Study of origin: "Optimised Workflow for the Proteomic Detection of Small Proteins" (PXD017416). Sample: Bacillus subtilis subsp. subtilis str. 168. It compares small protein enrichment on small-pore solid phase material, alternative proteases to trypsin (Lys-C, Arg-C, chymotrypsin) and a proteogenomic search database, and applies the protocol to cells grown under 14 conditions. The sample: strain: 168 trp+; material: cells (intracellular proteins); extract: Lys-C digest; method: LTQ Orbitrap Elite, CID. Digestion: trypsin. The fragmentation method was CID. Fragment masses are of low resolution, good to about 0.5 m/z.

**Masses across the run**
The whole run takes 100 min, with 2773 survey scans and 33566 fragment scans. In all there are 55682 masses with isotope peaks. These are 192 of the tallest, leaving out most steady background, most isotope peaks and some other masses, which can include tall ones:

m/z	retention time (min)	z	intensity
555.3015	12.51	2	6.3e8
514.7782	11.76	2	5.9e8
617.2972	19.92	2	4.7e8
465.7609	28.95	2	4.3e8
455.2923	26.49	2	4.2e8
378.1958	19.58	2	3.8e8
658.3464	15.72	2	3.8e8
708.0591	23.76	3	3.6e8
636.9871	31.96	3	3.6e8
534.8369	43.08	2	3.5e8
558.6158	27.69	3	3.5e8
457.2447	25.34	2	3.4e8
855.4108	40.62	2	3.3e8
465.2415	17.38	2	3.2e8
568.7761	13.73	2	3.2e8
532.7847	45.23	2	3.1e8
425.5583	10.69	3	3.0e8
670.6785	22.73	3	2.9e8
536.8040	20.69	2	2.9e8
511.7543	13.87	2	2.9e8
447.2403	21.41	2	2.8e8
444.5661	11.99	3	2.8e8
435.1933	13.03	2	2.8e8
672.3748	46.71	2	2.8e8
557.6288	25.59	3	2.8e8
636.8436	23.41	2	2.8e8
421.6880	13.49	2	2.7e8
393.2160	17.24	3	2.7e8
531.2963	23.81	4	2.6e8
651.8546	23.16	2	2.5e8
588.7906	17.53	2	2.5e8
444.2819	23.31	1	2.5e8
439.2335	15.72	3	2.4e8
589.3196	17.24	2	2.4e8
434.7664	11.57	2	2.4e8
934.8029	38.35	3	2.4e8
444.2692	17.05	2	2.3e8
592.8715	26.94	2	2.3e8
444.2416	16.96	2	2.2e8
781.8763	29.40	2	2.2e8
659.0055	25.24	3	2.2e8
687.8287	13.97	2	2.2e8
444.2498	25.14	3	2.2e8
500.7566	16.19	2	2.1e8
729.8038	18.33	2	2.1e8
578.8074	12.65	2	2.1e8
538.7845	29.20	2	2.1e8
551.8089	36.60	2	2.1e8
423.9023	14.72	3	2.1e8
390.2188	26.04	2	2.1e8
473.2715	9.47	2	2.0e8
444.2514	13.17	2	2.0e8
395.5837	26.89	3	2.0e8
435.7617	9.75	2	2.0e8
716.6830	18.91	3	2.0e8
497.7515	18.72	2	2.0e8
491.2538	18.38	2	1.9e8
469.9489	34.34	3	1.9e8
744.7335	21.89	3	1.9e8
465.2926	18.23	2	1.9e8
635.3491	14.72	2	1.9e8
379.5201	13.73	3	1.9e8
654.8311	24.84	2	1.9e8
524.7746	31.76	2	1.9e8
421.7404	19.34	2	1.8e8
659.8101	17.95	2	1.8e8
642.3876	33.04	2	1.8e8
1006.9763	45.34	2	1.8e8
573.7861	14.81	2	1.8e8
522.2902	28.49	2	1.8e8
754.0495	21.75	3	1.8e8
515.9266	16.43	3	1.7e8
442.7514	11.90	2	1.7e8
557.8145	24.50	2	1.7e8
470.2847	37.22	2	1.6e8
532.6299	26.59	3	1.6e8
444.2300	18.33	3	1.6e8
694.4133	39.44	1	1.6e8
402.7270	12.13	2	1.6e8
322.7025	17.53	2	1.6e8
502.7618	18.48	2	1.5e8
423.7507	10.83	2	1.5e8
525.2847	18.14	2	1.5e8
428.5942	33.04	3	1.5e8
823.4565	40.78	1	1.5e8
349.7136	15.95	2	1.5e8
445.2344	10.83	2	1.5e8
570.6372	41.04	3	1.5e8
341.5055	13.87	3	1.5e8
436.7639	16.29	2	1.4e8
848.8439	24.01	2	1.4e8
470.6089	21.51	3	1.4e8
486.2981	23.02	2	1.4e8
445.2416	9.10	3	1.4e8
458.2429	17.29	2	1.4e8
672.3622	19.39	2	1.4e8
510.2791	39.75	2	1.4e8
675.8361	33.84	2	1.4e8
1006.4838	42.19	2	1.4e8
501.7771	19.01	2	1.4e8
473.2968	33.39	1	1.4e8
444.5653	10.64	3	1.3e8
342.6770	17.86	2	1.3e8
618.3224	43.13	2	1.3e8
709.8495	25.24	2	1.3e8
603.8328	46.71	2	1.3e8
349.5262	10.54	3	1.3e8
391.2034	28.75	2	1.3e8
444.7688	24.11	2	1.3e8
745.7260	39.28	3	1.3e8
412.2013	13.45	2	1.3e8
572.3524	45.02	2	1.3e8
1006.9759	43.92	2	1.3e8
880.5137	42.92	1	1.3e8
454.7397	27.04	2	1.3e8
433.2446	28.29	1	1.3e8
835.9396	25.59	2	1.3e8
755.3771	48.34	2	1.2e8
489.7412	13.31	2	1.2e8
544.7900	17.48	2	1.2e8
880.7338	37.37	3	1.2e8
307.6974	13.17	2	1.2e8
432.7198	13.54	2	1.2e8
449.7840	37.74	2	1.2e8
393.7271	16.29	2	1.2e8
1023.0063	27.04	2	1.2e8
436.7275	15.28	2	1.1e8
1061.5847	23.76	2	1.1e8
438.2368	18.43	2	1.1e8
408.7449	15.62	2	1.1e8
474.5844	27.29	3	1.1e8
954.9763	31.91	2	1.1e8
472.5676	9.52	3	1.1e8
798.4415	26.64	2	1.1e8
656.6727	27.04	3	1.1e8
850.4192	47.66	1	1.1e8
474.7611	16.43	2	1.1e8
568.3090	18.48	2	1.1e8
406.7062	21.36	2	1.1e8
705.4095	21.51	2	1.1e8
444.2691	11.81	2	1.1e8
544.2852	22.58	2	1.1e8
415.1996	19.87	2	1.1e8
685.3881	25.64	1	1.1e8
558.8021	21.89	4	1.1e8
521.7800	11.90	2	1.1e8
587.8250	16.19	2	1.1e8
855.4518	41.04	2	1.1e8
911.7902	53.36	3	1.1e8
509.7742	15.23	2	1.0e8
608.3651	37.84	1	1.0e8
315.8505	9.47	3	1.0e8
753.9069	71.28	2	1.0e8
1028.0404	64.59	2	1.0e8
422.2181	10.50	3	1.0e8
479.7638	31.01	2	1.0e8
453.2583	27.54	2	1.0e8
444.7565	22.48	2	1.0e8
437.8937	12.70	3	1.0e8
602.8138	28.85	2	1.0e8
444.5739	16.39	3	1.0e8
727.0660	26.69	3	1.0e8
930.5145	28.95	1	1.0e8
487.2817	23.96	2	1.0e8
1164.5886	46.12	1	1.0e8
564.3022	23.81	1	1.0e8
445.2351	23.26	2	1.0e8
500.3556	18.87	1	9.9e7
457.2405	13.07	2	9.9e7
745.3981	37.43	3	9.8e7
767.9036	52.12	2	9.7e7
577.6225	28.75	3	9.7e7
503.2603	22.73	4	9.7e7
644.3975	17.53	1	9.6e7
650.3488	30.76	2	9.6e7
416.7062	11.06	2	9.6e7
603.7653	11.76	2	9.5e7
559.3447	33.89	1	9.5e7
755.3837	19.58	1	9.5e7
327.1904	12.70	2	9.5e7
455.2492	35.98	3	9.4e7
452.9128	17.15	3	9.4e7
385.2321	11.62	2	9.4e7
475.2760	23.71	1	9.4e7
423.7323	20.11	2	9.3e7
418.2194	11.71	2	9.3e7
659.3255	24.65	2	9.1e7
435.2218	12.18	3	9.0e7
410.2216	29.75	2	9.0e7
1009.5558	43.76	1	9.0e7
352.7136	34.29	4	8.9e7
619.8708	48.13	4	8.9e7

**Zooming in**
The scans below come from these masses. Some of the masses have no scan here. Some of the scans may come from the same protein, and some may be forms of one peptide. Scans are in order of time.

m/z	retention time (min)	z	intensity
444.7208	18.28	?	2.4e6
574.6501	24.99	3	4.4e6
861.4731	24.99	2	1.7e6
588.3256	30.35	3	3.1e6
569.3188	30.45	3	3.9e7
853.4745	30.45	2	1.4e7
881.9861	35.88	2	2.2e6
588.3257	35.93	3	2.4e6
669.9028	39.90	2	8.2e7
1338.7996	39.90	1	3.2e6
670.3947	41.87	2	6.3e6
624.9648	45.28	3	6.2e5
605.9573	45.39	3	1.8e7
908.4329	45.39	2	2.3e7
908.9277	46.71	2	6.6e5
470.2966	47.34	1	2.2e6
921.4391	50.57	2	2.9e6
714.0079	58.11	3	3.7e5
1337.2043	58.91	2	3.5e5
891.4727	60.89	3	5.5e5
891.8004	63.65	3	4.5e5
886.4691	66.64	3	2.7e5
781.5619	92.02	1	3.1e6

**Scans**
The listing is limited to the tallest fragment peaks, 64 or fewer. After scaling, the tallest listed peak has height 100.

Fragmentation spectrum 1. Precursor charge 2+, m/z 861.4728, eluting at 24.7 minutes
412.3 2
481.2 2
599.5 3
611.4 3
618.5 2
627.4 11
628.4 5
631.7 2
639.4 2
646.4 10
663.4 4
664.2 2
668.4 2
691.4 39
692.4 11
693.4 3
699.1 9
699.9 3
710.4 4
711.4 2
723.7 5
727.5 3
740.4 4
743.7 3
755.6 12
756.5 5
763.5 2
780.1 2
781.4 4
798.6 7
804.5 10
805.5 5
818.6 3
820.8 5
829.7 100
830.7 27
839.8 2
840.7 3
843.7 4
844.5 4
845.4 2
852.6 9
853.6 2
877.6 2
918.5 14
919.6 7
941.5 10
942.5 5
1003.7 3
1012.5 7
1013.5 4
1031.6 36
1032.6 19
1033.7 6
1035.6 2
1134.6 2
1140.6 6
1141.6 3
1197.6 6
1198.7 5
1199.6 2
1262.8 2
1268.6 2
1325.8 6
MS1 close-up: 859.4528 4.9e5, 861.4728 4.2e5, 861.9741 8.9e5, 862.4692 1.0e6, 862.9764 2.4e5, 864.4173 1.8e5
Peptide: VIIAGAGGAAHLPGM[Oxidation]TAAK [firm]
Protein: N5-carboxyaminoimidazole ribonucleotide mutase (purE, P12044)
Peak identities:
412.3 2 ?
481.2 2 ?
599.5 3 ?
611.4 3 a8
618.5 2 ?
627.4 11 ?
628.4 5 ?
631.7 2 ?
639.4 2 b8
646.4 10 ?
663.4 4 y15++
664.2 2 ?
668.4 2 ?
691.4 39 y7
692.4 11 y7 13C
693.4 3 ?
699.1 9 y16++
699.9 3 ?
710.4 4 b9
711.4 2 ?
723.7 5 ?
727.5 3 ?
740.4 4 ?
743.7 3 ?
755.6 12 y17++
756.5 5 ?
763.5 2 b10-H2O
780.1 2 ?
781.4 4 b10
798.6 7 ?
804.5 10 y8
805.5 5 y8 13C
818.6 3 ?
820.8 5 ?
829.7 100 ?
830.7 27 ?
839.8 2 ?
840.7 3 ?
843.7 4 ?
844.5 4 ?
845.4 2 ?
852.6 9 precursor-H2O++
853.6 2 ?
877.6 2 ?
918.5 14 b11
919.6 7 b11 13C
941.5 10 y9
942.5 5 y9 13C
1003.7 3 ?
1012.5 7 y10
1013.5 4 ?
1031.6 36 b12
1032.6 19 b12 13C
1033.7 6 ?
1035.6 2 ?
1134.6 2 ?
1140.6 6 y12
1141.6 3 y12 13C
1197.6 6 y13
1198.7 5 y13 13C
1199.6 2 ?
1262.8 2 ?
1268.6 2 y14
1325.8 6 y15

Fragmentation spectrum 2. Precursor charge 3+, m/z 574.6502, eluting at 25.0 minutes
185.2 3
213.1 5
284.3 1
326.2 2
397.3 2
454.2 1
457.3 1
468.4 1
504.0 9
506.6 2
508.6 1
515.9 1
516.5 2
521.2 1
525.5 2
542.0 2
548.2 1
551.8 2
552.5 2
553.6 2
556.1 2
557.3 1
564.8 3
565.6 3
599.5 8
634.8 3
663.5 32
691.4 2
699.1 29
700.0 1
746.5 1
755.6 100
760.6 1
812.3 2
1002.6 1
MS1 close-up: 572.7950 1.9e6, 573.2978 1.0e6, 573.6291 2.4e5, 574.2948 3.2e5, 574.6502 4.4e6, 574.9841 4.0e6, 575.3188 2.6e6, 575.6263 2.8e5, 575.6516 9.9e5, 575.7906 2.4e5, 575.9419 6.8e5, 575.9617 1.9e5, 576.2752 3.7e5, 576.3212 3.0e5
The same neutral mass as scan 1, in a different charge state and at about the same time. The peaks in common include scan 1's y7, y15++, y16++ and y17++.
Peptide: VIIAGAGGAAHLPGM[Oxidation]TAAK [good]
Protein: N5-carboxyaminoimidazole ribonucleotide mutase (purE, P12044)
Peak identities:
185.2 3 a2
213.1 5 b2
284.3 1 ?
326.2 2 b3
397.3 2 b4
454.2 1 ?
457.3 1 ?
468.4 1 ?
504.0 9 y17+++
506.6 2 ?
508.6 1 ?
515.9 1 ?
516.5 2 b12++
521.2 1 ?
525.5 2 b6
542.0 2 y18+++
548.2 1 ?
551.8 2 ?
552.5 2 ?
553.6 2 ?
556.1 2 ?
557.3 1 ?
564.8 3 b13++
565.6 3 ?
599.5 8 y13++
634.8 3 y14++
663.5 32 y15++
691.4 2 y7
699.1 29 y16++
700.0 1 ?
746.5 1 ?
755.6 100 y17++
760.6 1 ?
812.3 2 y18++
1002.6 1 ?

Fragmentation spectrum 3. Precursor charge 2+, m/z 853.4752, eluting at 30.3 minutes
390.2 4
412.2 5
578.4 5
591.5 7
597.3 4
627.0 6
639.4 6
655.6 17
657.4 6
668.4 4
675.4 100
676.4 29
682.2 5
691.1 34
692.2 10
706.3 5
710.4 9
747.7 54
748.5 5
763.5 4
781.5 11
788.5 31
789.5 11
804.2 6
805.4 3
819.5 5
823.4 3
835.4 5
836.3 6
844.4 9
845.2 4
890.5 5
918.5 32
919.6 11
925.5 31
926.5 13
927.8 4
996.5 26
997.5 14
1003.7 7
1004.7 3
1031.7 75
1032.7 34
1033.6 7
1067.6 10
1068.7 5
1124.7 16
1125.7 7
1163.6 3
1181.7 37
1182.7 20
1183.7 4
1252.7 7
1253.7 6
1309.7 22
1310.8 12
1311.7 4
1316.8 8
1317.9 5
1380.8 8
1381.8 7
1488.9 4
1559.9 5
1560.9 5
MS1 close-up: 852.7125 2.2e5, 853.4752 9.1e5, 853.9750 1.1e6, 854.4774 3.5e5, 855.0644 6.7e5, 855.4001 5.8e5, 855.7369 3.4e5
Compared with scan 2, this peptide measures about 15.99 Da lighter. Moved by the same mass, divided by the ion's charge: that scan's y7 to 675.4, y13++ to 591.5, y14++ to 627.0, y15++ to 655.6, y16++ to 691.1.
Peptide: VIIAGAGGAAHLPGMTAAK [firm]
Protein: N5-carboxyaminoimidazole ribonucleotide mutase (purE, P12044)
Peak identities:
390.2 4 y4
412.2 5 ?
578.4 5 y6
591.5 7 y13++
597.3 4 ?
627.0 6 y14++
639.4 6 b8
655.6 17 y15++
657.4 6 y7-H2O
668.4 4 ?
675.4 100 y7
676.4 29 y7 13C
682.2 5 ?
691.1 34 y16++
692.2 10 ?
706.3 5 ?
710.4 9 b9
747.7 54 y17++
748.5 5 ?
763.5 4 b10-H2O
781.5 11 b10
788.5 31 y8
789.5 11 y8 13C
804.2 6 ?
805.4 3 ?
819.5 5 ?
823.4 3 ?
835.4 5 ?
836.3 6 ?
844.4 9 precursor-H2O++
845.2 4 ?
890.5 5 a11
918.5 32 b11
919.6 11 b11 13C
925.5 31 y9
926.5 13 y9 13C
927.8 4 ?
996.5 26 y10
997.5 14 y10 13C
1003.7 7 a12
1004.7 3 ?
1031.7 75 b12
1032.7 34 b12 13C
1033.6 7 ?
1067.6 10 y11
1068.7 5 y11 13C
1124.7 16 y12
1125.7 7 y12 13C
1163.6 3 y13-H2O
1181.7 37 y13
1182.7 20 y13 13C
1183.7 4 ?
1252.7 7 y14
1253.7 6 y14 13C
1309.7 22 y15
1310.8 12 y15 13C
1311.7 4 ?
1316.8 8 b15
1317.9 5 b15 13C
1380.8 8 y16
1381.8 7 y16 13C
1488.9 4 b17
1559.9 5 b18
1560.9 5 b18 13C

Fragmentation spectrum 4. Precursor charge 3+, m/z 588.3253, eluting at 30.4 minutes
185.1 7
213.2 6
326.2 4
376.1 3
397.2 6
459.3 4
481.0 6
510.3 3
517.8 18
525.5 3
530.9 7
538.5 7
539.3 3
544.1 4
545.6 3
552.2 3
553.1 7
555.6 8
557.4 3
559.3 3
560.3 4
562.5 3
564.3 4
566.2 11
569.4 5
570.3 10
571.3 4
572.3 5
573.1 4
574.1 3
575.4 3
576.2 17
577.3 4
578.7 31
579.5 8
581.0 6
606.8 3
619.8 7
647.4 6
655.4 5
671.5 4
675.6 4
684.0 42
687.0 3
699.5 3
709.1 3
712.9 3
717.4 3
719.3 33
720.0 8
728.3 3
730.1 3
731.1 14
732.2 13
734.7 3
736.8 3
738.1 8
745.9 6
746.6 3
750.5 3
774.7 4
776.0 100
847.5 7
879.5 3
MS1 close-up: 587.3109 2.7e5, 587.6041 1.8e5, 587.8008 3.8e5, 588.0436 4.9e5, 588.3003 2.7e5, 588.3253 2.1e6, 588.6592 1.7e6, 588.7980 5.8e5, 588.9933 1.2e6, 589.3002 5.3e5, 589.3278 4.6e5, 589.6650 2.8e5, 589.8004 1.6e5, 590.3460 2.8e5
Peptide: VIIAGAGGAAHLPGM[Carbamidomethyl]TAAK [tentative] or VIIAGAGGAAH[Carbamidomethyl]LPGMTAAK [speculative]
The fragments leave the site open.
Protein: N5-carboxyaminoimidazole ribonucleotide mutase (purE, P12044), if the peptide is right
Peak identities for the first candidate:
185.1 7 ?
213.2 6 b2
326.2 4 b3
376.1 3 ?
397.2 6 b4
459.3 4 ?
481.0 6 ?
510.3 3 ?
517.8 18 y17+++
525.5 3 b6
530.9 7 ?
538.5 7 ?
539.3 3 ?
544.1 4 ?
545.6 3 ?
552.2 3 ?
553.1 7 ?
555.6 8 y18+++
557.4 3 ?
559.3 3 ?
560.3 4 ?
562.5 3 ?
564.3 4 ?
566.2 11 ?
569.4 5 ?
570.3 10 ?
571.3 4 ?
572.3 5 ?
573.1 4 ?
574.1 3 ?
575.4 3 ?
576.2 17 ?
577.3 4 ?
578.7 31 ?
579.5 8 ?
581.0 6 ?
606.8 3 ?
619.8 7 ?
647.4 6 ?
655.4 5 y14++
671.5 4 ?
675.6 4 ?
684.0 42 y15++
687.0 3 ?
699.5 3 ?
709.1 3 ?
712.9 3 ?
717.4 3 ?
719.3 33 y16++
720.0 8 ?
728.3 3 ?
730.1 3 ?
731.1 14 ?
732.2 13 ?
734.7 3 ?
736.8 3 ?
738.1 8 ?
745.9 6 ?
746.6 3 ?
750.5 3 ?
774.7 4 ?
776.0 100 y17++
847.5 7 ?
879.5 3 ?

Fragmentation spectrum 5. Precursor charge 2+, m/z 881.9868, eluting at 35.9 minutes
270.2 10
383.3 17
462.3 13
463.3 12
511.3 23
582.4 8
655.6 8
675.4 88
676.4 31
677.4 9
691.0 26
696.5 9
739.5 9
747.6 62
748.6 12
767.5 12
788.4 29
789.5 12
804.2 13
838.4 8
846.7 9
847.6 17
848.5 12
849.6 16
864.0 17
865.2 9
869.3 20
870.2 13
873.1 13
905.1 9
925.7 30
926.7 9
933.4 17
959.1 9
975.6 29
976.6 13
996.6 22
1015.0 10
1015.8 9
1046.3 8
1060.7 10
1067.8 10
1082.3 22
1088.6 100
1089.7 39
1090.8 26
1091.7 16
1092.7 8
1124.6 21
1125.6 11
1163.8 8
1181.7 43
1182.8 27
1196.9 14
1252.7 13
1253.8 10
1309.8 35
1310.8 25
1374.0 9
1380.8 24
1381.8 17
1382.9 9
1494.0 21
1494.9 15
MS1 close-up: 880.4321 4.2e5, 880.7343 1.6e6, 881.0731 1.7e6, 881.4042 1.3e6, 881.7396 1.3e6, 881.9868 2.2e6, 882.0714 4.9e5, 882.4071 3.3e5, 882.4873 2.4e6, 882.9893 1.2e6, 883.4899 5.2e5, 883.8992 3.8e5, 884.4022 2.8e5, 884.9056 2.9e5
Compared with scan 3, the neutral mass is about 57.02 Da heavier. Shared peaks include scan 3's y12, y13, y14, y15, y15++, y16, y16++ and y17++. Moved by the same mass: scan 3's b8 to 696.5, b9 to 767.5, b10 to 838.4, b11 to 975.6, b12 to 1088.6.
Peptide: [Carbamidomethyl]-VIIAGAGGAAHLPGMTAAK [good]
Protein: N5-carboxyaminoimidazole ribonucleotide mutase (purE, P12044)
Peak identities:
270.2 10 b2
383.3 17 b3
462.3 13 ?
463.3 12 ?
511.3 23 b5
582.4 8 b6
655.6 8 y15++
675.4 88 y7
676.4 31 y7 13C
677.4 9 ?
691.0 26 y16++
696.5 9 b8
739.5 9 a9
747.6 62 y17++
748.6 12 ?
767.5 12 b9
788.4 29 y8
789.5 12 y8 13C
804.2 13 y18++
838.4 8 b10
846.7 9 ?
847.6 17 ?
848.5 12 ?
849.6 16 ?
864.0 17 ?
865.2 9 ?
869.3 20 ?
870.2 13 ?
873.1 13 precursor-H2O++
905.1 9 ?
925.7 30 y9
926.7 9 y9 13C
933.4 17 ?
959.1 9 ?
975.6 29 b11
976.6 13 b11 13C
996.6 22 y10
1015.0 10 ?
1015.8 9 ?
1046.3 8 ?
1060.7 10 a12
1067.8 10 y11
1082.3 22 ?
1088.6 100 b12
1089.7 39 b12 13C
1090.8 26 ?
1091.7 16 ?
1092.7 8 ?
1124.6 21 y12
1125.6 11 y12 13C
1163.8 8 ?
1181.7 43 y13
1182.8 27 y13 13C
1196.9 14 ?
1252.7 13 y14
1253.8 10 y14 13C
1309.8 35 y15
1310.8 25 y15 13C
1374.0 9 ?
1380.8 24 y16
1381.8 17 y16 13C
1382.9 9 ?
1494.0 21 y17
1494.9 15 y17 13C

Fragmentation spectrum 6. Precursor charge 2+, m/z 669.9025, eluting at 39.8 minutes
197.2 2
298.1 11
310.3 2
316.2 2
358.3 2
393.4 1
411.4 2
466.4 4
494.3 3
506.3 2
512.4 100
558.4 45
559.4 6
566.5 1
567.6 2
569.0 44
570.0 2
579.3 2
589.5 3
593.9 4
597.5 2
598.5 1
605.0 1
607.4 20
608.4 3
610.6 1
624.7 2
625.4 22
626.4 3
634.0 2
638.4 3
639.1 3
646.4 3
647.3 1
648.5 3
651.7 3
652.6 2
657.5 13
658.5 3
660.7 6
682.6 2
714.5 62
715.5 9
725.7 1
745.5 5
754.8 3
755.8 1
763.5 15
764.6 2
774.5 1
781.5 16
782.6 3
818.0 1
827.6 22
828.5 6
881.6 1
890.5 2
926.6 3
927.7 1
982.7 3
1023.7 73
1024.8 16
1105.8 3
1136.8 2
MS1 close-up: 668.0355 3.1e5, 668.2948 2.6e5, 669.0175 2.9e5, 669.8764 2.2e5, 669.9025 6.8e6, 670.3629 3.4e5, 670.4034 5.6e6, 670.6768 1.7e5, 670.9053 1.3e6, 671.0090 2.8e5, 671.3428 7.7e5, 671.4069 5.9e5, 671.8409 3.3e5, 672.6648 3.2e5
Peptide: TTLPVIGVPVQSK [firm]
Protein: N5-carboxyaminoimidazole ribonucleotide mutase (purE, P12044)
Peak identities:
197.2 2 ?
298.1 11 b3-H2O
310.3 2 ?
316.2 2 b3
358.3 2 ?
393.4 1 ?
411.4 2 ?
466.4 4 ?
494.3 3 b5-H2O
506.3 2 ?
512.4 100 b5 or y10++
558.4 45 y5
559.4 6 y5 13C
566.5 1 ?
567.6 2 ?
569.0 44 y11++
570.0 2 ?
579.3 2 ?
589.5 3 ?
593.9 4 ?
597.5 2 ?
598.5 1 ?
605.0 1 ?
607.4 20 b6-H2O
608.4 3 ?
610.6 1 ?
624.7 2 ?
625.4 22 b6
626.4 3 b6 13C
634.0 2 ?
638.4 3 ?
639.1 3 ?
646.4 3 ?
647.3 1 ?
648.5 3 ?
651.7 3 ?
652.6 2 ?
657.5 13 y6
658.5 3 y6 13C
660.7 6 ?
682.6 2 ?
714.5 62 y7
715.5 9 y7 13C
725.7 1 ?
745.5 5 ?
754.8 3 ?
755.8 1 ?
763.5 15 b8-H2O
764.6 2 b8-H2O 13C
774.5 1 ?
781.5 16 b8
782.6 3 b8 13C
818.0 1 ?
827.6 22 y8
828.5 6 y8 13C
881.6 1 ?
890.5 2 ?
926.6 3 y9
927.7 1 y9 13C
982.7 3 ?
1023.7 73 y10
1024.8 16 y10 13C
1105.8 3 b11
1136.8 2 y11

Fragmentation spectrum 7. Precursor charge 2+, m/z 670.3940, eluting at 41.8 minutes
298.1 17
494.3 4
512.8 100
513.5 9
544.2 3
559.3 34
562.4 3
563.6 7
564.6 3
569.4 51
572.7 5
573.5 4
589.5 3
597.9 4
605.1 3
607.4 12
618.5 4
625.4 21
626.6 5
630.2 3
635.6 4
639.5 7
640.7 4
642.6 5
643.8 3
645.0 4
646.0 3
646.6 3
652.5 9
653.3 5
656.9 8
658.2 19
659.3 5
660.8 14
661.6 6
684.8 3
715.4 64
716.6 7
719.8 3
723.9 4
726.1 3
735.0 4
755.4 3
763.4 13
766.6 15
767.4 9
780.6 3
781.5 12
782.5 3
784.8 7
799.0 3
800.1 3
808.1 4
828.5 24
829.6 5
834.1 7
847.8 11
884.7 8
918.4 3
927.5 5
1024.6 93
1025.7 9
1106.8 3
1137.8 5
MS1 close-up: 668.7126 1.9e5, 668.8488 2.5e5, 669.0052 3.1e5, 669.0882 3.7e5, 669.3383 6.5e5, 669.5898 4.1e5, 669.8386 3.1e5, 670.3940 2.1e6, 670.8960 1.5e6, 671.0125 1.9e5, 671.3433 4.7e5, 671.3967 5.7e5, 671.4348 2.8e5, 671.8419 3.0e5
Relative to scan 6, the neutral mass is about 0.98 Da heavier. The peaks in common include scan 6's b6, b8 and y11++.
Peptide: TTLPVIGVPVQ[Deamidated]SK [good]
Protein: N5-carboxyaminoimidazole ribonucleotide mutase (purE, P12044)
Peak identities:
298.1 17 b3-H2O
494.3 4 b5-H2O
512.8 100 y10++
513.5 9 ?
544.2 3 ?
559.3 34 y5
562.4 3 ?
563.6 7 ?
564.6 3 ?
569.4 51 y11++
572.7 5 ?
573.5 4 ?
589.5 3 ?
597.9 4 ?
605.1 3 ?
607.4 12 b6-H2O
618.5 4 ?
625.4 21 b6
626.6 5 b6 13C
630.2 3 ?
635.6 4 ?
639.5 7 ?
640.7 4 ?
642.6 5 ?
643.8 3 ?
645.0 4 ?
646.0 3 ?
646.6 3 ?
652.5 9 ?
653.3 5 ?
656.9 8 ?
658.2 19 y6
659.3 5 y6 13C
660.8 14 ?
661.6 6 ?
684.8 3 ?
715.4 64 y7
716.6 7 y7 13C
719.8 3 ?
723.9 4 ?
726.1 3 ?
735.0 4 ?
755.4 3 ?
763.4 13 b8-H2O
766.6 15 ?
767.4 9 ?
780.6 3 ?
781.5 12 b8
782.5 3 b8 13C
784.8 7 ?
799.0 3 ?
800.1 3 ?
808.1 4 ?
828.5 24 y8
829.6 5 y8 13C
834.1 7 ?
847.8 11 ?
884.7 8 ?
918.4 3 ?
927.5 5 y9
1024.6 93 y10
1025.7 9 y10 13C
1106.8 3 b11
1137.8 5 y11

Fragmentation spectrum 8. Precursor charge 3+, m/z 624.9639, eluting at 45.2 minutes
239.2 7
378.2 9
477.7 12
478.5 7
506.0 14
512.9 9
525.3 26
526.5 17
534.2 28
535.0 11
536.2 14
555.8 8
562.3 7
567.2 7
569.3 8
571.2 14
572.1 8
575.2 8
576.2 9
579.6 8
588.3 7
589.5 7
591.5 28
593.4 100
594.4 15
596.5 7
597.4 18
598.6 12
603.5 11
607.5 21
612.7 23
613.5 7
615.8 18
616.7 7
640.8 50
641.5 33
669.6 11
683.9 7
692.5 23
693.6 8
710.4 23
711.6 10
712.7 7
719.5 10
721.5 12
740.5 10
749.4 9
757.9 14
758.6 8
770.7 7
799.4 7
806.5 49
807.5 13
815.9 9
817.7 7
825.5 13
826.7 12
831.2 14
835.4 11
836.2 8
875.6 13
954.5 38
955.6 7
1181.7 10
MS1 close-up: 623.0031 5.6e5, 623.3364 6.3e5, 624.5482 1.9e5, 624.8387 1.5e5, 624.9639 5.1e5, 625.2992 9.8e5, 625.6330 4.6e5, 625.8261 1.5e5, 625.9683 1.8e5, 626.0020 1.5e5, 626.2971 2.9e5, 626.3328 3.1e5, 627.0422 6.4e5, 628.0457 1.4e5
Peptide: HAC[Carbamidomethyl]DILDELNVPYE[Carbamidomethyl]K [fair] or HAC[Carbamidomethyl]DILDELNVPYEK[Carbamidomethyl] [speculative]
The fragments leave the site open.
Protein: N5-carboxyaminoimidazole ribonucleotide mutase (purE, P12044), if the peptide is right
Peak identities for the first candidate:
239.2 7 ?
378.2 9 ?
477.7 12 b8++
478.5 7 ?
506.0 14 ?
512.9 9 ?
525.3 26 ?
526.5 17 ?
534.2 28 b9++
535.0 11 ?
536.2 14 ?
555.8 8 ?
562.3 7 ?
567.2 7 ?
569.3 8 ?
571.2 14 ?
572.1 8 ?
575.2 8 ?
576.2 9 ?
579.6 8 ?
588.3 7 ?
589.5 7 ?
591.5 28 b10++
593.4 100 y4
594.4 15 y4 13C
596.5 7 ?
597.4 18 b5
598.6 12 ?
603.5 11 ?
607.5 21 ?
612.7 23 ?
613.5 7 ?
615.8 18 ?
616.7 7 ?
640.8 50 b11++
641.5 33 ?
669.6 11 ?
683.9 7 ?
692.5 23 y5
693.6 8 y5 13C
710.4 23 b6
711.6 10 ?
712.7 7 ?
719.5 10 ?
721.5 12 ?
740.5 10 ?
749.4 9 ?
757.9 14 ?
758.6 8 ?
770.7 7 ?
799.4 7 ?
806.5 49 y6
807.5 13 y6 13C
815.9 9 ?
817.7 7 ?
825.5 13 b7
826.7 12 ?
831.2 14 ?
835.4 11 ?
836.2 8 ?
875.6 13 ?
954.5 38 b8
955.6 7 b8 13C
1181.7 10 b10

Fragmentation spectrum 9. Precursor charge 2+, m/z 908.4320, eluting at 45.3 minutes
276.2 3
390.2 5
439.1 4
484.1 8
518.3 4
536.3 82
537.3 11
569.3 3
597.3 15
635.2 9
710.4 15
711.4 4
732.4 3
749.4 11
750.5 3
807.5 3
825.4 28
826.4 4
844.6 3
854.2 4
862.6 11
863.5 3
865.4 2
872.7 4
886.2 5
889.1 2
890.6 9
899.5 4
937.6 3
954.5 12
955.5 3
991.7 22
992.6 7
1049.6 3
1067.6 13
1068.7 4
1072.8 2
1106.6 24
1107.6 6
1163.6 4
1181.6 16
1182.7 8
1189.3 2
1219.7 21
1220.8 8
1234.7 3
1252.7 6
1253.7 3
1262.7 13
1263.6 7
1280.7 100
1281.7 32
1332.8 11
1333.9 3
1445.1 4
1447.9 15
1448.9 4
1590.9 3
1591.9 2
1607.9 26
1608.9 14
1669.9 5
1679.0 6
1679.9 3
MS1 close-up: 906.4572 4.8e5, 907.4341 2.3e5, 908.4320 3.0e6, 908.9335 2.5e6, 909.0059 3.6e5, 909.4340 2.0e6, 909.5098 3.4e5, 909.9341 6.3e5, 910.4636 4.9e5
Peptide: HAC[Carbamidomethyl]DILDELNVPYEK [firm]
Protein: N5-carboxyaminoimidazole ribonucleotide mutase (purE, P12044)
Peak identities:
276.2 3 y2
390.2 5 ?
439.1 4 ?
484.1 8 b4
518.3 4 y4-H2O
536.3 82 y4
537.3 11 y4 13C
569.3 3 a5
597.3 15 b5
635.2 9 y5
710.4 15 b6
711.4 4 b6 13C
732.4 3 y6-NH3
749.4 11 y6
750.5 3 y6 13C
807.5 3 b7-H2O
825.4 28 b7
826.4 4 b7 13C
844.6 3 y7-H2O
854.2 4 ?
862.6 11 y7
863.5 3 y7 13C
865.4 2 ?
872.7 4 ?
886.2 5 ?
889.1 2 ?
890.6 9 ?
899.5 4 precursor-H2O++
937.6 3 ?
954.5 12 b8
955.5 3 b8 13C
991.7 22 y8
992.6 7 y8 13C
1049.6 3 b9-H2O
1067.6 13 b9
1068.7 4 b9 13C
1072.8 2 ?
1106.6 24 y9
1107.6 6 y9 13C
1163.6 4 b10-H2O
1181.6 16 b10
1182.7 8 b10 13C
1189.3 2 ?
1219.7 21 y10
1220.8 8 y10 13C
1234.7 3 ?
1252.7 6 a11
1253.7 3 ?
1262.7 13 b11-H2O
1263.6 7 ?
1280.7 100 b11
1281.7 32 b11 13C
1332.8 11 y11
1333.9 3 y11 13C
1445.1 4 ?
1447.9 15 y12
1448.9 4 y12 13C
1590.9 3 y13-NH3
1591.9 2 y13-NH3 13C
1607.9 26 y13
1608.9 14 y13 13C
1669.9 5 b14
1679.0 6 y14
1679.9 3 y14 13C

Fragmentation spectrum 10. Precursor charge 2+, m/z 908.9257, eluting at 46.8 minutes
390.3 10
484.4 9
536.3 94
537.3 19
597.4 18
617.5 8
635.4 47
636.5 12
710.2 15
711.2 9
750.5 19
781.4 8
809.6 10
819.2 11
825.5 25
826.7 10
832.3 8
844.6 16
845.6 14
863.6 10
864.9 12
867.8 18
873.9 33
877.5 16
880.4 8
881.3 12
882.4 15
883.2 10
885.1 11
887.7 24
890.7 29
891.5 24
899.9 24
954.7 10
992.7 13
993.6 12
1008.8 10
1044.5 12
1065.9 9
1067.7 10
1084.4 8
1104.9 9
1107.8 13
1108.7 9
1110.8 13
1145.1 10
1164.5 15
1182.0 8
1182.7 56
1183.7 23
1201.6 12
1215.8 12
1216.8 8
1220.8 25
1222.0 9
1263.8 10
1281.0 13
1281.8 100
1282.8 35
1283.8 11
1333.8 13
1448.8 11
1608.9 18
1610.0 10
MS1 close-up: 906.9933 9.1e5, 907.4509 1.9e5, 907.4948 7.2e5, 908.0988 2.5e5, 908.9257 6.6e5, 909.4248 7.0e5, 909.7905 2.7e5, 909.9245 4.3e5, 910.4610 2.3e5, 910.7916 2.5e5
Relative to scan 9, this peptide measures about 0.99 Da heavier. Recurring here: scan 9's b4, b5, b7, b8, b9, y4 and y5.
Peptide: HAC[Carbamidomethyl]DILDELN[Deamidated]VPYEK [firm]
Protein: N5-carboxyaminoimidazole ribonucleotide mutase (purE, P12044)
Peak identities:
390.3 10 ?
484.4 9 b4
536.3 94 y4
537.3 19 y4 13C
597.4 18 b5
617.5 8 y5-H2O
635.4 47 y5
636.5 12 y5 13C
710.2 15 ?
711.2 9 ?
750.5 19 y6
781.4 8 ?
809.6 10 ?
819.2 11 ?
825.5 25 b7
826.7 10 b7 13C
832.3 8 ?
844.6 16 ?
845.6 14 ?
863.6 10 y7
864.9 12 ?
867.8 18 ?
873.9 33 ?
877.5 16 ?
880.4 8 ?
881.3 12 ?
882.4 15 ?
883.2 10 ?
885.1 11 ?
887.7 24 ?
890.7 29 ?
891.5 24 ?
899.9 24 ?
954.7 10 b8
992.7 13 y8
993.6 12 ?
1008.8 10 ?
1044.5 12 ?
1065.9 9 ?
1067.7 10 b9
1084.4 8 ?
1104.9 9 ?
1107.8 13 y9
1108.7 9 y9 13C
1110.8 13 ?
1145.1 10 ?
1164.5 15 ?
1182.0 8 ?
1182.7 56 b10
1183.7 23 b10 13C
1201.6 12 ?
1215.8 12 ?
1216.8 8 ?
1220.8 25 y10
1222.0 9 y10 13C
1263.8 10 b11-H2O
1281.0 13 ?
1281.8 100 b11
1282.8 35 b11 13C
1283.8 11 ?
1333.8 13 y11
1448.8 11 y12
1608.9 18 y13
1610.0 10 y13 13C

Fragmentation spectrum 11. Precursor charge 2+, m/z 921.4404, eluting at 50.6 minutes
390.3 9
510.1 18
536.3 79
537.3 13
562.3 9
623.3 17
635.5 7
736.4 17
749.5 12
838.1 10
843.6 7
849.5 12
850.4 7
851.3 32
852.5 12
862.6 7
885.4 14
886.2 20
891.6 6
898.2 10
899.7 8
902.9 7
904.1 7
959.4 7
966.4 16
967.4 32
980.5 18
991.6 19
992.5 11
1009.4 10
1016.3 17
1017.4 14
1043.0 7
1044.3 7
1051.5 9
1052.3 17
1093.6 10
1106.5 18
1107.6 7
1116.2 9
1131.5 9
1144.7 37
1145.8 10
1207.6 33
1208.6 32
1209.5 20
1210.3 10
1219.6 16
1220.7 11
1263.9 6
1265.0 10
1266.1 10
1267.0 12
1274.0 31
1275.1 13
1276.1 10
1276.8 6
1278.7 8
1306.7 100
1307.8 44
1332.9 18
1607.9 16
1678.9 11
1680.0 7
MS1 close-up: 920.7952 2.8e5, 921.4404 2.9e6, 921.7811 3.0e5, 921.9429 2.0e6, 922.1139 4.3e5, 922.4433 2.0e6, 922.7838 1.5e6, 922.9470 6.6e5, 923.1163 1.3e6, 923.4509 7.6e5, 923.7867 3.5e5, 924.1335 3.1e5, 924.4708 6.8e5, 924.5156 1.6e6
Relative to scan 9, the neutral mass is about 26.02 Da heavier. Shared peaks include that scan's y6, y7, y8, y9, y10, y11, y13 and y14. Shifted by that mass: scan 9's b4 to 510.1, b5 to 623.3, b6 to 736.4, b7 to 851.3, b8 to 980.5.
Peptide: [Delta:H(2)C(2)]-HAC[Carbamidomethyl]DILDELNVPYEK [good]
Protein: N5-carboxyaminoimidazole ribonucleotide mutase (purE, P12044)
Peak identities:
390.3 9 ?
510.1 18 b4
536.3 79 y4
537.3 13 y4 13C
562.3 9 ?
623.3 17 b5
635.5 7 y5
736.4 17 b6
749.5 12 y6
838.1 10 ?
843.6 7 ?
849.5 12 ?
850.4 7 ?
851.3 32 b7
852.5 12 b7 13C
862.6 7 y7
885.4 14 ?
886.2 20 ?
891.6 6 ?
898.2 10 ?
899.7 8 ?
902.9 7 ?
904.1 7 ?
959.4 7 ?
966.4 16 ?
967.4 32 ?
980.5 18 b8
991.6 19 y8
992.5 11 y8 13C
1009.4 10 ?
1016.3 17 ?
1017.4 14 ?
1043.0 7 ?
1044.3 7 ?
1051.5 9 ?
1052.3 17 ?
1093.6 10 b9
1106.5 18 y9
1107.6 7 y9 13C
1116.2 9 ?
1131.5 9 ?
1144.7 37 ?
1145.8 10 ?
1207.6 33 b10
1208.6 32 b10 13C
1209.5 20 ?
1210.3 10 ?
1219.6 16 y10
1220.7 11 y10 13C
1263.9 6 ?
1265.0 10 ?
1266.1 10 ?
1267.0 12 ?
1274.0 31 ?
1275.1 13 ?
1276.1 10 ?
1276.8 6 ?
1278.7 8 a11
1306.7 100 b11
1307.8 44 b11 13C
1332.9 18 y11
1607.9 16 y13
1678.9 11 y14
1680.0 7 y14 13C

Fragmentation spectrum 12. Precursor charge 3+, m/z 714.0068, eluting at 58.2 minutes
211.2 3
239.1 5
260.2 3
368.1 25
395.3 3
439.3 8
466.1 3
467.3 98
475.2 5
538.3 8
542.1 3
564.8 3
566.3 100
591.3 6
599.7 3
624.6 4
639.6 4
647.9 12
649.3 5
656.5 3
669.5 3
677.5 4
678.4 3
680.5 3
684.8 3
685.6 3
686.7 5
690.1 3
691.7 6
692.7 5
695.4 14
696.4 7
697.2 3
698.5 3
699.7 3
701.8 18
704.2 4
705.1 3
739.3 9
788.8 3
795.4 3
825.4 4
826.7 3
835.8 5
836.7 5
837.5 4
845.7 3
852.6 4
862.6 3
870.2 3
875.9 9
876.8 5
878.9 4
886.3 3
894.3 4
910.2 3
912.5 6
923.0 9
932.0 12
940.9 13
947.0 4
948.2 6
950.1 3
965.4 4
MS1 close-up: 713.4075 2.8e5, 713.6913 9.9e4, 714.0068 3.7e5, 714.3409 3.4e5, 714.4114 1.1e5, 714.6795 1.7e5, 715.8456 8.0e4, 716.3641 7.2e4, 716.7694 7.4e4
Peptide: MQPLVGIIMGSTSDWETM[Oxidation]K [good]
Protein: N5-carboxyaminoimidazole ribonucleotide mutase (purE, P12044)
Peak identities:
211.2 3 ?
239.1 5 ?
260.2 3 b2
368.1 25 ?
395.3 3 y3
439.3 8 ?
466.1 3 ?
467.3 98 ?
475.2 5 ?
538.3 8 ?
542.1 3 ?
564.8 3 ?
566.3 100 ?
591.3 6 ?
599.7 3 ?
624.6 4 ?
639.6 4 ?
647.9 12 ?
649.3 5 ?
656.5 3 ?
669.5 3 ?
677.5 4 ?
678.4 3 ?
680.5 3 ?
684.8 3 ?
685.6 3 ?
686.7 5 ?
690.1 3 ?
691.7 6 ?
692.7 5 ?
695.4 14 ?
696.4 7 ?
697.2 3 ?
698.5 3 ?
699.7 3 ?
701.8 18 y12++
704.2 4 ?
705.1 3 ?
739.3 9 b7
788.8 3 ?
795.4 3 ?
825.4 4 y6
826.7 3 ?
835.8 5 ?
836.7 5 ?
837.5 4 ?
845.7 3 ?
852.6 4 b8
862.6 3 ?
870.2 3 ?
875.9 9 ?
876.8 5 ?
878.9 4 ?
886.3 3 ?
894.3 4 ?
910.2 3 ?
912.5 6 y7
923.0 9 ?
932.0 12 y17-H2O++
940.9 13 y17++
947.0 4 ?
948.2 6 ?
950.1 3 ?
965.4 4 ?

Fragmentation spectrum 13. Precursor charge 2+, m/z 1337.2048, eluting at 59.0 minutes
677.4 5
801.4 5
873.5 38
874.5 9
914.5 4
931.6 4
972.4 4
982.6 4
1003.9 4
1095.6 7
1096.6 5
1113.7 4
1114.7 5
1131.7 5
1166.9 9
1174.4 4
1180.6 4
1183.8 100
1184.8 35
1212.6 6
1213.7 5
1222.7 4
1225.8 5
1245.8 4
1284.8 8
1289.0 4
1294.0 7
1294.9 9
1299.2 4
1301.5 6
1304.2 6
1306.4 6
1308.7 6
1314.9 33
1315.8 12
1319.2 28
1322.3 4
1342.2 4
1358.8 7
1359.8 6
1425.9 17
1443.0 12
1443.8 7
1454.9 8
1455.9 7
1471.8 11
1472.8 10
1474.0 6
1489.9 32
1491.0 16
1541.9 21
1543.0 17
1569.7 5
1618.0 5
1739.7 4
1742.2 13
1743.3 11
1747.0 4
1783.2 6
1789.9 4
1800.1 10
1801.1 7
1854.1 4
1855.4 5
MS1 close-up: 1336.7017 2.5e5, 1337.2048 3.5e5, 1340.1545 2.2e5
Peptide: ALNGM[Oxidation]DSLLSIVQMPGGVPVATTSIGK picked at isotope +1 [good]
Protein: N5-carboxyaminoimidazole ribonucleotide mutase (purE, P12044)
Peak identities:
677.4 5 ?
801.4 5 b8-NH3
873.5 38 y9
874.5 9 y9 13C
914.5 4 b9-NH3
931.6 4 b9
972.4 4 ?
982.6 4 ?
1003.9 4 ?
1095.6 7 ?
1096.6 5 ?
1113.7 4 b11-H2O
1114.7 5 b11-NH3
1131.7 5 b11
1166.9 9 y13-NH3
1174.4 4 ?
1180.6 4 ?
1183.8 100 y13
1184.8 35 y13 13C
1212.6 6 b12-H2O
1213.7 5 ?
1222.7 4 ?
1225.8 5 ?
1245.8 4 ?
1284.8 8 ?
1289.0 4 ?
1294.0 7 ?
1294.9 9 ?
1299.2 4 ?
1301.5 6 y26++
1304.2 6 ?
1306.4 6 ?
1308.7 6 ?
1314.9 33 y14
1315.8 12 y14 13C
1319.2 28 ?
1322.3 4 ?
1342.2 4 ?
1358.8 7 b13
1359.8 6 b13 13C
1425.9 17 y15-NH3
1443.0 12 y15
1443.8 7 ?
1454.9 8 ?
1455.9 7 ?
1471.8 11 b14-H2O
1472.8 10 ?
1474.0 6 ?
1489.9 32 b14
1491.0 16 b14 13C
1541.9 21 y16
1543.0 17 y16 13C
1569.7 5 ?
1618.0 5 ?
1739.7 4 ?
1742.2 13 y18
1743.3 11 y18 13C
1747.0 4 ?
1783.2 6 b18-NH3
1789.9 4 ?
1800.1 10 b18
1801.1 7 b18 13C
1854.1 4 ?
1855.4 5 y19

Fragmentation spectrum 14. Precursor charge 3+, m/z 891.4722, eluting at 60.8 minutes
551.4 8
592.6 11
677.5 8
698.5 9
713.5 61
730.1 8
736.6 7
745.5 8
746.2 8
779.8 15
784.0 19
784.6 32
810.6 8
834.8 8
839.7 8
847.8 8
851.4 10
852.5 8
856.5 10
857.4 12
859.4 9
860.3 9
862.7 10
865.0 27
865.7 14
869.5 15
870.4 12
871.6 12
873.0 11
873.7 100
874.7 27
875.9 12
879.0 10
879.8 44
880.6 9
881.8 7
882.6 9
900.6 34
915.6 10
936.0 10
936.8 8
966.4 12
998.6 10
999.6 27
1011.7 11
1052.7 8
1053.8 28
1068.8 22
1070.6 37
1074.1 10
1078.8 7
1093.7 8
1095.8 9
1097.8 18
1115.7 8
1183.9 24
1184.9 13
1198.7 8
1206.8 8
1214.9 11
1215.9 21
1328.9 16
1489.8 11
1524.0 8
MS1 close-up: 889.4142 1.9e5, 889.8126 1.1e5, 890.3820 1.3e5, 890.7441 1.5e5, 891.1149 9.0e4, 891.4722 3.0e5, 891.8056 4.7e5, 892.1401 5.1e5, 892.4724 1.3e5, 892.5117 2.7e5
Peptide: ALNGMDSLLSIVQM[Oxidation]PGGVPVATTSIGK [good]
Protein: N5-carboxyaminoimidazole ribonucleotide mutase (purE, P12044)
Peak identities:
551.4 8 ?
592.6 11 y13++
677.5 8 y7
698.5 9 ?
713.5 61 ?
730.1 8 y15++
736.6 7 b14-H2O++
745.5 8 b14++
746.2 8 ?
779.8 15 y16++
784.0 19 ?
784.6 32 ?
810.6 8 ?
834.8 8 ?
839.7 8 ?
847.8 8 ?
851.4 10 ?
852.5 8 ?
856.5 10 y9-NH3
857.4 12 ?
859.4 9 ?
860.3 9 ?
862.7 10 ?
865.0 27 ?
865.7 14 ?
869.5 15 ?
870.4 12 ?
871.6 12 ?
873.0 11 ?
873.7 100 y9
874.7 27 y9 13C
875.9 12 ?
879.0 10 ?
879.8 44 y18++
880.6 9 ?
881.8 7 ?
882.6 9 ?
900.6 34 b18++
915.6 10 b9
936.0 10 y19++
936.8 8 ?
966.4 12 ?
998.6 10 b20++
999.6 27 ?
1011.7 11 ?
1052.7 8 ?
1053.8 28 ?
1068.8 22 ?
1070.6 37 ?
1074.1 10 ?
1078.8 7 ?
1093.7 8 y22++
1095.8 9 ?
1097.8 18 ?
1115.7 8 b11
1183.9 24 ?
1184.9 13 ?
1198.7 8 ?
1206.8 8 ?
1214.9 11 ?
1215.9 21 ?
1328.9 16 ?
1489.8 11 b14
1524.0 8 ?

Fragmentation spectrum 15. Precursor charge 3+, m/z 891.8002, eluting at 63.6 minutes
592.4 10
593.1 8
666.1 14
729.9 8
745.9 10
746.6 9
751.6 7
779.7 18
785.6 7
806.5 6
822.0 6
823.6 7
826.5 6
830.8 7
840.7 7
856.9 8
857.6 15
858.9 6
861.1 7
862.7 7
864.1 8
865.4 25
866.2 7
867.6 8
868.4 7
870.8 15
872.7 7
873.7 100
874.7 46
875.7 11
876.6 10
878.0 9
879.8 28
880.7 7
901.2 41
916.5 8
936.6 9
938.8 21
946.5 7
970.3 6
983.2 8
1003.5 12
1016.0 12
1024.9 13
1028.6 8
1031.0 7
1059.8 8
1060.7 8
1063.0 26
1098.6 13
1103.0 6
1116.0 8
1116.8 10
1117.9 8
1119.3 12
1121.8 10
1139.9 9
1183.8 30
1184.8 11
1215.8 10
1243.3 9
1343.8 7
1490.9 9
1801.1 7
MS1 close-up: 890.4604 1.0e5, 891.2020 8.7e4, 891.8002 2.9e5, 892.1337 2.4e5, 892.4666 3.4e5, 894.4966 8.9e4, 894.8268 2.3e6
Against scan 14, this peptide measures about 0.98 Da heavier. The peaks in common include scan 14's b14++, y9, y13++, y15++, y16++ and y18++.
Peptide: ALN[Deamidated]GMDSLLSIVQM[Oxidation]PGGVPVATTSIGK [good]
Protein: N5-carboxyaminoimidazole ribonucleotide mutase (purE, P12044)
Peak identities:
592.4 10 y13++
593.1 8 ?
666.1 14 y14++
729.9 8 y15++
745.9 10 b14++
746.6 9 ?
751.6 7 ?
779.7 18 y16++
785.6 7 ?
806.5 6 ?
822.0 6 ?
823.6 7 ?
826.5 6 ?
830.8 7 ?
840.7 7 ?
856.9 8 ?
857.6 15 ?
858.9 6 ?
861.1 7 ?
862.7 7 ?
864.1 8 ?
865.4 25 ?
866.2 7 ?
867.6 8 ?
868.4 7 ?
870.8 15 y18-H2O++
872.7 7 ?
873.7 100 y9
874.7 46 y9 13C
875.7 11 ?
876.6 10 ?
878.0 9 ?
879.8 28 y18++
880.7 7 ?
901.2 41 b18++
916.5 8 b9
936.6 9 ?
938.8 21 ?
946.5 7 ?
970.3 6 ?
983.2 8 ?
1003.5 12 b10
1016.0 12 ?
1024.9 13 ?
1028.6 8 ?
1031.0 7 ?
1059.8 8 ?
1060.7 8 ?
1063.0 26 ?
1098.6 13 b11-H2O
1103.0 6 ?
1116.0 8 ?
1116.8 10 b11
1117.9 8 b11 13C
1119.3 12 ?
1121.8 10 ?
1139.9 9 ?
1183.8 30 y13
1184.8 11 y13 13C
1215.8 10 b12
1243.3 9 ?
1343.8 7 b13
1490.9 9 b14
1801.1 7 b18

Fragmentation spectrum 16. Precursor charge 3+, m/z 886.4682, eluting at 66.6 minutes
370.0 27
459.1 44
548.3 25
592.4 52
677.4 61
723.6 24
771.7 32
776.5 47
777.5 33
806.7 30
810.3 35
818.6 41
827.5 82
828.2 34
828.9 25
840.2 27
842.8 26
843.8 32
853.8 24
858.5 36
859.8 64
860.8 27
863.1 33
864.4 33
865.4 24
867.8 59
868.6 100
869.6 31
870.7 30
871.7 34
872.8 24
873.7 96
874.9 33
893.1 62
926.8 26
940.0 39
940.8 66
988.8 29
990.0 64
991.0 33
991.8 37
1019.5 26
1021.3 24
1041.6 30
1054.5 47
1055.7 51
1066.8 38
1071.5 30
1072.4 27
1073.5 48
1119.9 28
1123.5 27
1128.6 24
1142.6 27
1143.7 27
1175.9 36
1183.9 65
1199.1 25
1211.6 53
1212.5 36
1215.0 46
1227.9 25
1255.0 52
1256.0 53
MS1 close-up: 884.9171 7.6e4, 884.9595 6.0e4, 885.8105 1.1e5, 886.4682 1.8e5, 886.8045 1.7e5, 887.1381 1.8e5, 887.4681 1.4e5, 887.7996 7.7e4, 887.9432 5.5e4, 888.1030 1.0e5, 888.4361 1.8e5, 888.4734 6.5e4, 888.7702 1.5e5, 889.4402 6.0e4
Compared with scan 15, the neutral mass is about 16.00 Da lighter. The peaks in common include that scan's y9, y13 and y13++. Moved by the same mass, divided by the ion's charge: that scan's b18++ to 893.1, y16++ to 771.7, y18++ to 871.7.
Peptide: ALN[Deamidated]GMDSLLSIVQMPGGVPVATTSIGK [tentative] or ALNGMDSLLSIVQ[Deamidated]MPGGVPVATTSIGK [speculative]
The fragments leave the site open.
Protein: N5-carboxyaminoimidazole ribonucleotide mutase (purE, P12044)
Peak identities for the first candidate:
370.0 27 ?
459.1 44 ?
548.3 25 ?
592.4 52 y13++
677.4 61 y7
723.6 24 ?
771.7 32 y16++
776.5 47 y8
777.5 33 ?
806.7 30 ?
810.3 35 ?
818.6 41 ?
827.5 82 ?
828.2 34 y17++
828.9 25 ?
840.2 27 ?
842.8 26 ?
843.8 32 b17++
853.8 24 ?
858.5 36 ?
859.8 64 ?
860.8 27 ?
863.1 33 ?
864.4 33 ?
865.4 24 ?
867.8 59 ?
868.6 100 ?
869.6 31 ?
870.7 30 ?
871.7 34 y18++
872.8 24 ?
873.7 96 y9
874.9 33 ?
893.1 62 b18++
926.8 26 ?
940.0 39 ?
940.8 66 ?
988.8 29 ?
990.0 64 ?
991.0 33 ?
991.8 37 ?
1019.5 26 ?
1021.3 24 ?
1041.6 30 ?
1054.5 47 ?
1055.7 51 ?
1066.8 38 ?
1071.5 30 ?
1072.4 27 ?
1073.5 48 ?
1119.9 28 ?
1123.5 27 ?
1128.6 24 ?
1142.6 27 ?
1143.7 27 ?
1175.9 36 ?
1183.9 65 y13
1199.1 25 ?
1211.6 53 ?
1212.5 36 ?
1215.0 46 ?
1227.9 25 b25++
1255.0 52 ?
1256.0 53 ?

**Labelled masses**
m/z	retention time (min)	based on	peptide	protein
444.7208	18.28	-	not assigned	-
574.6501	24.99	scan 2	VIIAGAGGAAHLPGM[Oxidation]TAAK	purE
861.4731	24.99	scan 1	VIIAGAGGAAHLPGM[Oxidation]TAAK	purE
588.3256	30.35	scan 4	VIIAGAGGAAHLPGM[Carbamidomethyl]TAAK (only a guess)	purE, if the peptide is right
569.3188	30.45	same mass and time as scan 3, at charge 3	VIIAGAGGAAHLPGMTAAK	purE
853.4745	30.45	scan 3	VIIAGAGGAAHLPGMTAAK	purE
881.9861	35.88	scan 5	[Carbamidomethyl]-VIIAGAGGAAHLPGMTAAK	purE
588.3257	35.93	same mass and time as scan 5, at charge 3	[Carbamidomethyl]-VIIAGAGGAAHLPGMTAAK	purE
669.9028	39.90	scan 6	TTLPVIGVPVQSK	purE
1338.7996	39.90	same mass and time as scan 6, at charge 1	TTLPVIGVPVQSK	purE
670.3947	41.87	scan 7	TTLPVIGVPVQ[Deamidated]SK	purE
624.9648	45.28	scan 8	HAC[Carbamidomethyl]DILDELNVPYE[Carbamidomethyl]K (uncertain)	purE, if the peptide is right
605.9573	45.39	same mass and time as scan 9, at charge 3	HAC[Carbamidomethyl]DILDELNVPYEK	purE
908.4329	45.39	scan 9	HAC[Carbamidomethyl]DILDELNVPYEK	purE
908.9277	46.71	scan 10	HAC[Carbamidomethyl]DILDELN[Deamidated]VPYEK	purE
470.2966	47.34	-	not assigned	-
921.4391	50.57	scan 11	[Delta:H(2)C(2)]-HAC[Carbamidomethyl]DILDELNVPYEK	purE
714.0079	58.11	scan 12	MQPLVGIIMGSTSDWETM[Oxidation]K	purE
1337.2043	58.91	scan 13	ALNGM[Oxidation]DSLLSIVQMPGGVPVATTSIGK picked at isotope +1	purE
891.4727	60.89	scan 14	ALNGMDSLLSIVQM[Oxidation]PGGVPVATTSIGK	purE
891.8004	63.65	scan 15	ALN[Deamidated]GMDSLLSIVQM[Oxidation]PGGVPVATTSIGK	purE
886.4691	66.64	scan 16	ALN[Deamidated]GMDSLLSIVQMPGGVPVATTSIGK (site uncertain)	purE
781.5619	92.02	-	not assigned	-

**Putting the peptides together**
- Scans 1, 2, 3, 5, 6, 7, 9, 10, 11, 12, 13, 14, 15 and 16: 5 peptides of N5-carboxyaminoimidazole ribonucleotide mutase (purE, P12044). These scans cover residues 1-34 and 60-118 of its 162 residues. Scans 4 and 8 may belong here too.